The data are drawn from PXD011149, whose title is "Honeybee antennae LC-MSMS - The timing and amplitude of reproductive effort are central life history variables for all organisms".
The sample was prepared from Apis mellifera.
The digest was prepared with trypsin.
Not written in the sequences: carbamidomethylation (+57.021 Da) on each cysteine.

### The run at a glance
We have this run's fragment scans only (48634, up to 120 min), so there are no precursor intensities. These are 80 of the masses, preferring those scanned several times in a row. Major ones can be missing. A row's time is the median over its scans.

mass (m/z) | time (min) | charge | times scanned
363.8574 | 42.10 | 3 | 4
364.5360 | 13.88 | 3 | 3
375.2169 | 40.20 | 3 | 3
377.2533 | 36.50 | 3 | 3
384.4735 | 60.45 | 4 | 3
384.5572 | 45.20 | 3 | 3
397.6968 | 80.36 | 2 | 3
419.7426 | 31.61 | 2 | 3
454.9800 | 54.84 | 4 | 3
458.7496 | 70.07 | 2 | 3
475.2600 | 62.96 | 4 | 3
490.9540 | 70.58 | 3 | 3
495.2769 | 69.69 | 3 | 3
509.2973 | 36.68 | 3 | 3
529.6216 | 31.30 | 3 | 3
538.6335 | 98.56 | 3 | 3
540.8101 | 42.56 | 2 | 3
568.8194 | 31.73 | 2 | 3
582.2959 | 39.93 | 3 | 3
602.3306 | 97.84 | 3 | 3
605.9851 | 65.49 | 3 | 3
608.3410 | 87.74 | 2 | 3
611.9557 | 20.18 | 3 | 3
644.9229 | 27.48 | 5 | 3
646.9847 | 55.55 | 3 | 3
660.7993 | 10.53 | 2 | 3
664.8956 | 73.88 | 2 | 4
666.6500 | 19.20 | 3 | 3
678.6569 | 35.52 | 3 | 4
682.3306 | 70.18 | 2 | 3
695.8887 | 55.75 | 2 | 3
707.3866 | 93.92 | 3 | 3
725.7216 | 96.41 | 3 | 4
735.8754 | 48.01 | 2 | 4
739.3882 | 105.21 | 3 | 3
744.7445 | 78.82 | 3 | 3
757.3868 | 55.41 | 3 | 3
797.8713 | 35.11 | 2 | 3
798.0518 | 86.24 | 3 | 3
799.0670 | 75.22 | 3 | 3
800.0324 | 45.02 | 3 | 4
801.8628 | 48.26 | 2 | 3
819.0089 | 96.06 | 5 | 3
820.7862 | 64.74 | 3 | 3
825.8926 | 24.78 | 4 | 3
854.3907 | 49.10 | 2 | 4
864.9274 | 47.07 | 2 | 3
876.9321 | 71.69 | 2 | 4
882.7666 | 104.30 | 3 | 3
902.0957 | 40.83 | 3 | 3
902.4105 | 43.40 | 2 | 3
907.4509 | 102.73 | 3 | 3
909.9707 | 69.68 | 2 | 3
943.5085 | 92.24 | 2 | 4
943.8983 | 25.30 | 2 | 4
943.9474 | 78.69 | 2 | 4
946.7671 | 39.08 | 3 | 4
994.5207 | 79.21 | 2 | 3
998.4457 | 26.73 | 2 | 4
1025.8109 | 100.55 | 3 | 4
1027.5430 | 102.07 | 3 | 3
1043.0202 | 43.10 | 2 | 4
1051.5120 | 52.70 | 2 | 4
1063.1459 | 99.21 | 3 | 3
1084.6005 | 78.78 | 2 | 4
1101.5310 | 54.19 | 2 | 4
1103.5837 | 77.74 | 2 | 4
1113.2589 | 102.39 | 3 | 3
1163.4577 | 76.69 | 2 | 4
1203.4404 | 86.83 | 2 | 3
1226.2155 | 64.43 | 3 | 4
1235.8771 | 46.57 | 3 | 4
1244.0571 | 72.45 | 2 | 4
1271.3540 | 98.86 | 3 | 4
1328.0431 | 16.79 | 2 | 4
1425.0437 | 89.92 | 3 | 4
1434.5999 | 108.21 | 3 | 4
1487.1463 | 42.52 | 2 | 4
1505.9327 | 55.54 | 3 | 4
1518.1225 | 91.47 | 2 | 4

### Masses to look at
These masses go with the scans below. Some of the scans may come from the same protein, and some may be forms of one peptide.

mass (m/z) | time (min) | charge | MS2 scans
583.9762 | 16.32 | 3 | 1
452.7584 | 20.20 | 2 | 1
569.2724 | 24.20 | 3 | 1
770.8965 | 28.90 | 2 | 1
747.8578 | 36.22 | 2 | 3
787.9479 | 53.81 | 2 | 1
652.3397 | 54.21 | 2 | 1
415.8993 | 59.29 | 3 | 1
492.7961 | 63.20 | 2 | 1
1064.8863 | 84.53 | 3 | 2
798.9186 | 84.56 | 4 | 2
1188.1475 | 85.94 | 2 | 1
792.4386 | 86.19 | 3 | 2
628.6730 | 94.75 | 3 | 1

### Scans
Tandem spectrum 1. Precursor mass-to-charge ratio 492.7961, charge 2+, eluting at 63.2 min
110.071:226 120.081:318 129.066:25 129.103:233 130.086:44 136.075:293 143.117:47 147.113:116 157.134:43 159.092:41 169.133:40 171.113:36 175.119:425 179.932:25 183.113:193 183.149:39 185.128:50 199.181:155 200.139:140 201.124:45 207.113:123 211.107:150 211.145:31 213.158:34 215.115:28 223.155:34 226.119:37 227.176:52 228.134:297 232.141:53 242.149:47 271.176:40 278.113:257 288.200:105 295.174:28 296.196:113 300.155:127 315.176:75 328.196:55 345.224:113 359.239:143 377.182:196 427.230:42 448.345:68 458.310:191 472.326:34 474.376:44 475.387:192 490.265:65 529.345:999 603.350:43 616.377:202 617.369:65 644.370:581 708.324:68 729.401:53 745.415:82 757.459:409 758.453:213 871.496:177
Sequence: LNLDALIGR (prob. 99%)
Assigned peaks: 175.119 = y1, 232.141 = y2, 345.224 = y3, 458.310 = y4, 529.345 = y5, 644.370 = y6, 757.459 = y7, 871.496 = y8, 228.134 = b2, 215.115 = y2-17, 328.196 = y3-17, 211.107 = b2-17, 200.139 = a2, 143.117 = internal IG-28, 157.134 = internal AL-28, 171.113 = internal IG, 185.128 = internal AL, 199.181 = internal LI-28, 227.176 = internal LI, 300.155 = internal LDA

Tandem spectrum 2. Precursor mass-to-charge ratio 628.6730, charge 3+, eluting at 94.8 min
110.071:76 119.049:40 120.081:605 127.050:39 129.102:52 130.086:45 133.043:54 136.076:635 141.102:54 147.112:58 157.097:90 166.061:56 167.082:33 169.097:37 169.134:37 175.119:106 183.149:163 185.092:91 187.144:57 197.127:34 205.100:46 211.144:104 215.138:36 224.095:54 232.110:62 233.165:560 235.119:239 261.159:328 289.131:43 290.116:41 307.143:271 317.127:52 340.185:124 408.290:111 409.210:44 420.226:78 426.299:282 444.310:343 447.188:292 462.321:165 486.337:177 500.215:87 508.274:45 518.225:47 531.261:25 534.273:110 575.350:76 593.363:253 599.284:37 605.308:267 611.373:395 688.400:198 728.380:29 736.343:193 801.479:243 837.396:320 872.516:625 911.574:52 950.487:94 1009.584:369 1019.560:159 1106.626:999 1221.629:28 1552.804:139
Sequence: FLAPSFDPHALSDLVVR (prob. 99%)
Assigned peaks: 175.119 = y1, 486.337 = y4, 688.400 = y6, 801.479 = y7, 872.516 = y8, 1009.584 = y9, 1106.626 = y10, 728.380 = y13^2, 1552.804 = y14, 261.159 = b2, 233.165 = a2, 141.102 = internal AP-28, 157.097 = internal PS-28, 167.082 = internal PS-18, 169.097 = internal AP, 185.092 = internal PS, 235.119 = internal PH, 447.188 = internal PSFD, 110.071 = Imm-H, 120.081 = Imm-F
Looks chimeric with: GDYPLECVLTMANICK (3+), giving 147.112 = y1, 307.143 = y2, 420.226 = y3, 605.308 = y5, 736.343 = y6, 837.396 = y7

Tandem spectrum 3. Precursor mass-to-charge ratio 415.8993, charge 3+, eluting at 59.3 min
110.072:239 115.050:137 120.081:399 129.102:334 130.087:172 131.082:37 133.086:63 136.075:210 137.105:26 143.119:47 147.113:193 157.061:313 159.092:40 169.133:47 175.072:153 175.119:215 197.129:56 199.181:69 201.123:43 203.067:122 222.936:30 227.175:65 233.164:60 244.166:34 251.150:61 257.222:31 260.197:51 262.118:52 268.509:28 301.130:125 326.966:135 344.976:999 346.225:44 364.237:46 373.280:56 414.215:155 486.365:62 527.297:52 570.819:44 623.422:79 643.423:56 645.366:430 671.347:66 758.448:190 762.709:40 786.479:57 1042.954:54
Sequence: SDSGLYHLLLK (prob. 99%)
Assigned peaks: 147.113 = y1, 260.197 = y2, 373.280 = y3, 486.365 = y4, 623.422 = y5, 786.479 = y6, 203.067 = b2, 129.102 = y1-18, 130.087 = y1-17, 570.819 = y10-18^2, 175.072 = a2, 364.237 = internal HLL, 414.215 = internal LYH, 527.297 = internal LYHL, 110.072 = Imm-H, 136.075 = Imm-Y

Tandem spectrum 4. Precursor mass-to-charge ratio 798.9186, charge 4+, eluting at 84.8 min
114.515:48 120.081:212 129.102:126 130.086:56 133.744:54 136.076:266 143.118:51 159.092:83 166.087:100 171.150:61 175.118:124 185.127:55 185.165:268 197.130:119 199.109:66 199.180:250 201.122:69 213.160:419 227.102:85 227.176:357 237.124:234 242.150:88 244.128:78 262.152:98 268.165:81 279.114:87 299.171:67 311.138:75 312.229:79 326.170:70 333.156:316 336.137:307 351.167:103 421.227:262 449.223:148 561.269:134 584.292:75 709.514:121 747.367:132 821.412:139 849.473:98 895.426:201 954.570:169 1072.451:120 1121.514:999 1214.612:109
Sequence: VLVVDKPSPPQGPLDISDITPETCTLSWK (prob. 60%) / none of these (prob. 40%)
Assigned peaks: 561.269 = y9^2, 213.160 = b2, 312.229 = b3, 129.102 = y1-18, 130.086 = y1-17, 185.165 = a2, 268.165 = internal GPL, 326.170 = internal PLD, 159.092 = Imm-W

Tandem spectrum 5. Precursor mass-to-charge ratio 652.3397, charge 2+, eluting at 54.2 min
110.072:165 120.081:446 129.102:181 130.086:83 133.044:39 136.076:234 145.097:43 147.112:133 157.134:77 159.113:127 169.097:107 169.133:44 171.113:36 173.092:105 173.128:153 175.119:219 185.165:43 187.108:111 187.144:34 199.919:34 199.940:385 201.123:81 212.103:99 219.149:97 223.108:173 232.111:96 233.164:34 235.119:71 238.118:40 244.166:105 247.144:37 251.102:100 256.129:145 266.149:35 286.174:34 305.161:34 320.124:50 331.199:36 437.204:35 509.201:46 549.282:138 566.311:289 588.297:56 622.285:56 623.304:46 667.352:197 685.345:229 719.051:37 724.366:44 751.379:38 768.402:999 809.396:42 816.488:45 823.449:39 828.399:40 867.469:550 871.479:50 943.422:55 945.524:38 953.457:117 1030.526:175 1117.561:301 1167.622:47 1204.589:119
Sequence: VSSYVTTPFFR (prob. 99%)
Assigned peaks: 175.119 = y1, 566.311 = y4, 667.352 = y5, 768.402 = y6, 867.469 = y7, 1030.526 = y8, 1117.561 = y9, 1204.589 = y10, 187.108 = b2, 437.204 = b4, 305.161 = y2-17, 549.282 = y4-17, 751.379 = y6-17, 169.097 = b2-18, 256.129 = b3-18, 159.113 = a2, 173.128 = internal VT-28, 201.123 = internal VT, 223.108 = internal SY-28, 251.102 = internal SY, 120.081 = Imm-F, 136.076 = Imm-Y

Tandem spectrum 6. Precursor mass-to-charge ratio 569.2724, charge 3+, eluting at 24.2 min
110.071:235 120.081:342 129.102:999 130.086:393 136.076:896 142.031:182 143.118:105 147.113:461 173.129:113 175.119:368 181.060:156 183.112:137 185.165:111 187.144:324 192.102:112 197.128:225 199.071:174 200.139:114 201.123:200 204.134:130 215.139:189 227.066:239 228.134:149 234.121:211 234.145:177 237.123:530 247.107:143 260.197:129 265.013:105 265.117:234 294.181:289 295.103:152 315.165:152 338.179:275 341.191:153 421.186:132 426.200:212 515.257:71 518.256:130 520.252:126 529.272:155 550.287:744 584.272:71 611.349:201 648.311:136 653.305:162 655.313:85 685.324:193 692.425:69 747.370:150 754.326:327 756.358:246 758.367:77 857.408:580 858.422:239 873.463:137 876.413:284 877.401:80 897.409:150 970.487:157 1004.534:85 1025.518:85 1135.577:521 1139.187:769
Sequence: EDGGIYTITATNEHGK (prob. 99%)
Assigned peaks: 147.113 = y1, 204.134 = y2, 341.191 = y3, 584.272 = y5, 685.324 = y6, 756.358 = y7, 857.408 = y8, 970.487 = y9, 129.102 = y1-18, 130.086 = y1-17, 227.066 = b2-18, 228.134 = internal GGI, 110.071 = Imm-H, 136.076 = Imm-Y

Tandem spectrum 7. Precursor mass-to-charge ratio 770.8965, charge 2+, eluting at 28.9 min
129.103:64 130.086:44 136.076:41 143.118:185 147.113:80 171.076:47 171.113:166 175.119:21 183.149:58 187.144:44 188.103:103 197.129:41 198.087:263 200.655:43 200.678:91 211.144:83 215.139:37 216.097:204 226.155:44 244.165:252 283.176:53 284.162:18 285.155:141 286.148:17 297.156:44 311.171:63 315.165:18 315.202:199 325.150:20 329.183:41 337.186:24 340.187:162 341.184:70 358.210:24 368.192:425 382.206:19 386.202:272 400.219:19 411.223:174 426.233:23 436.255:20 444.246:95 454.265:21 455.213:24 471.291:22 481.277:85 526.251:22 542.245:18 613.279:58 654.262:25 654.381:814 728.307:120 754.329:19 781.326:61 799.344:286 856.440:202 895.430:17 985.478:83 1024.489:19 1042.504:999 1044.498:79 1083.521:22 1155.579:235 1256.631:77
Sequence: AVNTIGESDPLEAPK (prob. 99%)
Assigned peaks: 147.113 = y1, 244.165 = y2, 315.202 = y3, 444.246 = y4, 654.381 = y6, 856.440 = y8, 985.478 = y9, 1042.504 = y10, 1155.579 = y11, 1256.631 = y12, 171.113 = b2, 285.155 = b3, 386.202 = b4, 129.103 = y1-18, 130.086 = y1-17, 226.155 = y2-18, 426.233 = y4-18, 1024.489 = y10-18, 368.192 = b4-18, 481.277 = b5-18, 143.118 = a2, 358.210 = a4, 183.149 = internal PL-28, 187.144 = internal TI-28, 188.103 = internal NT-28, 197.129 = internal TI-18, 198.087 = internal NT-18, 211.144 = internal PL, 215.139 = internal TI, 216.097 = internal NT, 297.156 = internal VNT-18, 311.171 = internal NTI-18, 315.165 = internal VNT, 329.183 = internal NTI, 340.187 = internal PLE, 411.223 = internal PLEA, 455.213 = internal DPLE

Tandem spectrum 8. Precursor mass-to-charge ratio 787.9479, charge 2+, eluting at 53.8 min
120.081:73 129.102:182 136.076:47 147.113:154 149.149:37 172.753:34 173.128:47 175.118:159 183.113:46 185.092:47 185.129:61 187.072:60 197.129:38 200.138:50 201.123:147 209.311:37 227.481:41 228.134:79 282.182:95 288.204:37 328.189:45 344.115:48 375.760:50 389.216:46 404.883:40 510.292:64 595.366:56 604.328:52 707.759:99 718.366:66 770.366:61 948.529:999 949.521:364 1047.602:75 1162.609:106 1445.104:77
Sequence: VTVLDVPSPPQGPLR (prob. 90%)
Assigned peaks: 175.118 = y1, 288.204 = y2, 948.529 = y9, 1047.602 = y10, 1162.609 = y11, 201.123 = b2, 183.113 = b2-18, 282.182 = b3-18, 510.292 = b5-18, 173.128 = a2, 185.092 = internal PS, 197.129 = internal VP, 328.189 = internal VLD

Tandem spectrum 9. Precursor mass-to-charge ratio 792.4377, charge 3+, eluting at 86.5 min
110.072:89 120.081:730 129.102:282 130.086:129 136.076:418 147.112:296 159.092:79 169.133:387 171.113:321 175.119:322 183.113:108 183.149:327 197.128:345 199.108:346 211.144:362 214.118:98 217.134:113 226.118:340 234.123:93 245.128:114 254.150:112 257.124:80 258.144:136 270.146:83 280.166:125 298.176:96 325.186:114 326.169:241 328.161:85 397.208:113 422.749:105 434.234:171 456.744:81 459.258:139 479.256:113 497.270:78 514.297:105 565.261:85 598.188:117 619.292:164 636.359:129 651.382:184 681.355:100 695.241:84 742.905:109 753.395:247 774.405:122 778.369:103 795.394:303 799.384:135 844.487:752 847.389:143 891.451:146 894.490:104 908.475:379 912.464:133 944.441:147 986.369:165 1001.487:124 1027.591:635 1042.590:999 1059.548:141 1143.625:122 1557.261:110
Sequence: AGEPINVNIPLSGAPTPTIVWTK (prob. 90%)
Assigned peaks: 147.112 = y1, 434.234 = y3, 844.487 = y7, 422.749 = y7^2, 1042.590 = y9, 681.355 = b7, 795.394 = b8, 908.475 = b9, 129.102 = y1-18, 130.086 = y1-17, 1143.625 = y22-18^2, 565.261 = b6-17, 778.369 = b8-17, 891.451 = b9-17, 226.118 = internal GAP, 258.144 = internal LSG, 270.146 = internal APT, 280.166 = internal PLS-18, 298.176 = internal PLS, 325.186 = internal PIN, 328.161 = internal NVN, 397.208 = internal GEPI, 651.382 = internal PINVNI, 159.092 = Imm-W

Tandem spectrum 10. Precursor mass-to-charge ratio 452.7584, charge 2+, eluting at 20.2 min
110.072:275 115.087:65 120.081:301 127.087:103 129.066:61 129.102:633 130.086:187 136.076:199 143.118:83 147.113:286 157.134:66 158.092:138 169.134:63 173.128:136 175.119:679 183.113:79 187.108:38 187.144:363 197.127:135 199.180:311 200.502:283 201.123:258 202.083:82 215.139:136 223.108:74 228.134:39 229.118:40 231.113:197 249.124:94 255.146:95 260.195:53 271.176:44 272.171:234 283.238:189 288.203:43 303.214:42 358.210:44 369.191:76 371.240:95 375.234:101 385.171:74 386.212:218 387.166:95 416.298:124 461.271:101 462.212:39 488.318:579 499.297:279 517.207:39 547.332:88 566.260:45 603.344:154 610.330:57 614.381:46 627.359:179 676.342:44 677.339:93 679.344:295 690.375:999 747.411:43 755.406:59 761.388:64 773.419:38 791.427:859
Sequence: ITSDLSIR (prob. 99%)
Assigned peaks: 175.119 = y1, 288.203 = y2, 375.234 = y3, 488.318 = y4, 603.344 = y5, 690.375 = y6, 791.427 = y7, 215.139 = b2, 158.092 = y1-17, 271.176 = y2-17, 358.210 = y3-17, 773.419 = y7-18, 197.127 = b2-18, 187.144 = a2

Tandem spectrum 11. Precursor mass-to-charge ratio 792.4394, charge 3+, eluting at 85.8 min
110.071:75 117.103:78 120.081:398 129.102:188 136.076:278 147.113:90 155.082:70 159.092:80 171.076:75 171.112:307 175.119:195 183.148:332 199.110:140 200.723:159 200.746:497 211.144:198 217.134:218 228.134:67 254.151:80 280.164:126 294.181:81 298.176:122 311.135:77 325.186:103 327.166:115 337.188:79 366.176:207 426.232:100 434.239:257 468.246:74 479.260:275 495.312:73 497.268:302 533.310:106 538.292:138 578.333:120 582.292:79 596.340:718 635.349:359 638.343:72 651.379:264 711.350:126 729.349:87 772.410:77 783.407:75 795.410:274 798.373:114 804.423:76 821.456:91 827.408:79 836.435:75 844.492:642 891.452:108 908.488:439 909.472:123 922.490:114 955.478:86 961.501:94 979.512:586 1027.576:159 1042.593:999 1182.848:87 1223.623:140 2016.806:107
Same precursor as scan 9. Shared peaks include that scan's b8, b9, y1, y3, y7 and y9.
Sequence: AGEPINVNIPLSGAPTPTIVWTK (prob. 90%)
Assigned peaks: 147.113 = y1, 434.239 = y3, 533.310 = y4, 844.492 = y7, 1042.593 = y9, 468.246 = b5, 582.292 = b6, 795.410 = b8, 908.488 = b9, 129.102 = y1-18, 891.452 = b9-17, 280.164 = internal PLS-18, 298.176 = internal PLS, 325.186 = internal PIN, 327.166 = internal GAPT, 426.232 = internal PLSGA, 651.379 = internal PINVNI, 159.092 = Imm-W

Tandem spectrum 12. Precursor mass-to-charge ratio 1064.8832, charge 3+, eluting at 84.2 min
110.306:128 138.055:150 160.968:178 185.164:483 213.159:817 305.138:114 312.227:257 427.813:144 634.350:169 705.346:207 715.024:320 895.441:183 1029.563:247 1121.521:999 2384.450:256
Sequence: VLVVDKPSPPQGPLDISDITPETCTLSWK (prob. 60%) / none of these (prob. 40%)
Assigned peaks: 634.350 = y5, 895.441 = y7, 1121.521 = y9, 213.159 = b2, 312.227 = b3, 185.164 = a2

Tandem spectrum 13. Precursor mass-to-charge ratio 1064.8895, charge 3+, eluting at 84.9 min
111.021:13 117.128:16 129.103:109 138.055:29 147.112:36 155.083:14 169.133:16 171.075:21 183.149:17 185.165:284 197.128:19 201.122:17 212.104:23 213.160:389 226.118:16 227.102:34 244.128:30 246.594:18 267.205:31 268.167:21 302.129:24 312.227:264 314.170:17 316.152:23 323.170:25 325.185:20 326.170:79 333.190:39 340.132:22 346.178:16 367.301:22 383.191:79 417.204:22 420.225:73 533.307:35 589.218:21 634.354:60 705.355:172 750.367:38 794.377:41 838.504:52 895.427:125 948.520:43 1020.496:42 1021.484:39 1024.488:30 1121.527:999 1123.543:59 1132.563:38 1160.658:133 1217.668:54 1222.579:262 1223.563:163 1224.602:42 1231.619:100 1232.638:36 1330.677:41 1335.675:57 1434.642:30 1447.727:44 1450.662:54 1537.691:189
Sequence: VLVVDKPSPPQGPLDISDITPETCTLSWK (prob. 99%)
Assigned peaks: 147.112 = y1, 333.190 = y2, 420.225 = y3, 533.307 = y4, 634.354 = y5, 794.377 = y6, 895.427 = y7, 1024.488 = y8, 1121.527 = y9, 1222.579 = y10, 1335.675 = y11, 1450.662 = y12, 1537.691 = y13, 213.160 = b2, 312.227 = b3, 838.504 = b8, 1160.658 = b11, 1217.668 = b12, 1330.677 = b25^2, 129.103 = y1-18, 185.165 = a2, 155.083 = internal GP, 201.122 = internal IS, 226.118 = internal PQ, 227.102 = internal PE, 244.128 = internal DK, 314.170 = internal VVD, 316.152 = internal DIS, 323.170 = internal PPQ, 326.170 = internal PLD, 383.191 = internal GPLD

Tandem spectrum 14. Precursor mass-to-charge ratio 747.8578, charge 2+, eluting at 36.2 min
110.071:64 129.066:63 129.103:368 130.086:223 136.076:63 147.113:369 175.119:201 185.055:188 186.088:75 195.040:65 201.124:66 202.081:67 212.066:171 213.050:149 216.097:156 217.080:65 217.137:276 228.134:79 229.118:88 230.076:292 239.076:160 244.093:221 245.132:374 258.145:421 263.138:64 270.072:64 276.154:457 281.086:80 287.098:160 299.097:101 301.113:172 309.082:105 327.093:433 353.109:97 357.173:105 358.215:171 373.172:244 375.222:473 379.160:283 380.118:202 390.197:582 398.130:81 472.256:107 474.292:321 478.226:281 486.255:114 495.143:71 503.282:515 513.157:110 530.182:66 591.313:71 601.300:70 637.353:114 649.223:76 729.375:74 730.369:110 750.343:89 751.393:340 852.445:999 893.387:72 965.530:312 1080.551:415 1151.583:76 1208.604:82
Sequence: DNGGADITNYVVEK (prob. 99%)
Assigned peaks: 147.113 = y1, 276.154 = y2, 375.222 = y3, 474.292 = y4, 637.353 = y5, 751.393 = y6, 852.445 = y7, 965.530 = y8, 1080.551 = y9, 1151.583 = y10, 1208.604 = y11, 230.076 = b2, 287.098 = b3, 530.182 = b6, 129.103 = y1-18, 130.086 = y1-17, 258.145 = y2-18, 212.066 = b2-18, 213.050 = b2-17, 270.072 = b3-17, 327.093 = b4-17, 398.130 = b5-17, 513.157 = b6-17, 202.081 = a2, 129.066 = internal GA, 186.088 = internal GGA, 201.124 = internal DI-28, 216.097 = internal TN, 229.118 = internal DI, 244.093 = internal GAD, 263.138 = internal YV, 301.113 = internal GGAD, 357.173 = internal GADI, 379.160 = internal TNY, 478.226 = internal TNYV, 136.076 = Imm-Y

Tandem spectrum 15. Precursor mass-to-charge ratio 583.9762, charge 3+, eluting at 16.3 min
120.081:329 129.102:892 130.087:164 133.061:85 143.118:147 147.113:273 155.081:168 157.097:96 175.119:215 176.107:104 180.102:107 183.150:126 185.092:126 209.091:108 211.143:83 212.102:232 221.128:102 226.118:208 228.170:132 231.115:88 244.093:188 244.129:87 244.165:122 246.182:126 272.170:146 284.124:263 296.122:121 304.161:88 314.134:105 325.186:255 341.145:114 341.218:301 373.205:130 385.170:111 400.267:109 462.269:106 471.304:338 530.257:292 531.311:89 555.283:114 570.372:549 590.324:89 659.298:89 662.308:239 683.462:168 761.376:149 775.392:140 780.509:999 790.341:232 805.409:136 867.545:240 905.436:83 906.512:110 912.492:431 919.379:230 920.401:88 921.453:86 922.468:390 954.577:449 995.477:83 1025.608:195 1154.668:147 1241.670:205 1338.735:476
Sequence: AGPGEPSEASSPIVAKPR (prob. 99%)
Assigned peaks: 175.119 = y1, 272.170 = y2, 400.267 = y3, 471.304 = y4, 570.372 = y5, 683.462 = y6, 780.509 = y7, 867.545 = y8, 954.577 = y9, 1025.608 = y10, 1241.670 = y12, 1338.735 = y13, 226.118 = b3, 212.102 = internal GPG, 284.124 = internal PGE, 296.122 = internal EPS-18, 314.134 = internal EPS, 341.145 = internal GPGE, 385.170 = internal PSEA
Looks chimeric with: FTEMEPEER (2+), giving 304.161 = y2, 530.257 = y4, 659.298 = y5, 790.341 = y6, 919.379 = y7

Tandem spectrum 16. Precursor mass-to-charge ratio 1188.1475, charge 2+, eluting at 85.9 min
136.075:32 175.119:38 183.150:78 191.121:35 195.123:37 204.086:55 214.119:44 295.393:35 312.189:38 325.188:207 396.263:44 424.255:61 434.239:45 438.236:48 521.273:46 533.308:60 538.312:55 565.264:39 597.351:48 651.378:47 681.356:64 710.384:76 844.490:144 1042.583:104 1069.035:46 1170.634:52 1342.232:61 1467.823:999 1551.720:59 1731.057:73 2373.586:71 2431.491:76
The same neutral mass as scan 9, in a different charge state. Recurring here: scan 9's b7, y3, y7 and y9.
Sequence: AGEPINVNIPLSGAPTPTIVWTK (prob. 90%)
Assigned peaks: 434.239 = y3, 533.308 = y4, 844.490 = y7, 1042.583 = y9, 1170.634 = y11, 1467.823 = y14, 681.356 = b7, 565.264 = b6-17, 214.119 = internal NV, 312.189 = internal PTI, 325.188 = internal PIN, 424.255 = internal PINV, 651.378 = internal PINVNI

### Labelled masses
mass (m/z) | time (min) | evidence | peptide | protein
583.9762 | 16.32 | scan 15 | AGPGEPSEASSPIVAKPR | non-specific serine/threonine protein kinase (A0A7M7KXL5)
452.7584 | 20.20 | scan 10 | ITSDLSIR | non-specific serine/threonine protein kinase (A0A7M7KXL5)
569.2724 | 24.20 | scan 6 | EDGGIYTITATNEHGK | non-specific serine/threonine protein kinase (A0A7M7KXL5)
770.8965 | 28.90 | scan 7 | AVNTIGESDPLEAPK | non-specific serine/threonine protein kinase (A0A7M7KXL5)
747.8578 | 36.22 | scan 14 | DNGGADITNYVVEK | non-specific serine/threonine protein kinase (A0A7M7KXL5)
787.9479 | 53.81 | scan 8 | VTVLDVPSPPQGPLR | non-specific serine/threonine protein kinase (A0A7M7KXL5)
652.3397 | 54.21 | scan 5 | VSSYVTTPFFR | non-specific serine/threonine protein kinase (A0A7M7KXL5)
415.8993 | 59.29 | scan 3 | SDSGLYHLLLK | non-specific serine/threonine protein kinase (A0A7M7KXL5)
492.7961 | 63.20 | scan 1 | LNLDALIGR | non-specific serine/threonine protein kinase (A0A7M7KXL5)
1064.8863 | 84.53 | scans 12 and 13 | VLVVDKPSPPQGPLDISDITPETCTLSWK | non-specific serine/threonine protein kinase (A0A7M7KXL5)
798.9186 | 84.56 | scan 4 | VLVVDKPSPPQGPLDISDITPETCTLSWK (uncertain) | non-specific serine/threonine protein kinase (A0A7M7KXL5), if the peptide is right
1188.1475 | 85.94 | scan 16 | AGEPINVNIPLSGAPTPTIVWTK | non-specific serine/threonine protein kinase (A0A7M7KXL5)
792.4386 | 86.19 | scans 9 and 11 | AGEPINVNIPLSGAPTPTIVWTK | non-specific serine/threonine protein kinase (A0A7M7KXL5)
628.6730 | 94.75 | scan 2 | FLAPSFDPHALSDLVVR | non-specific serine/threonine protein kinase (A0A7M7KXL5)

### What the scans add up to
- Scans 1, 2, 3, 5, 6, 7, 8, 9, 10, 11, 13, 14, 15 and 16: 12 peptides of non-specific serine/threonine protein kinase (LOC409821, A0A7M7KXL5). These scans cover residues 5689-5703, 6171-6205, 6361-6375, 6552-6562, 6787-6795, 6801-6823, 6853-6868, 7302-7315, 7325-7335, 7479-7486 and 7566-7594 of its 9562 residues. Scans 4 and 12 may belong here too.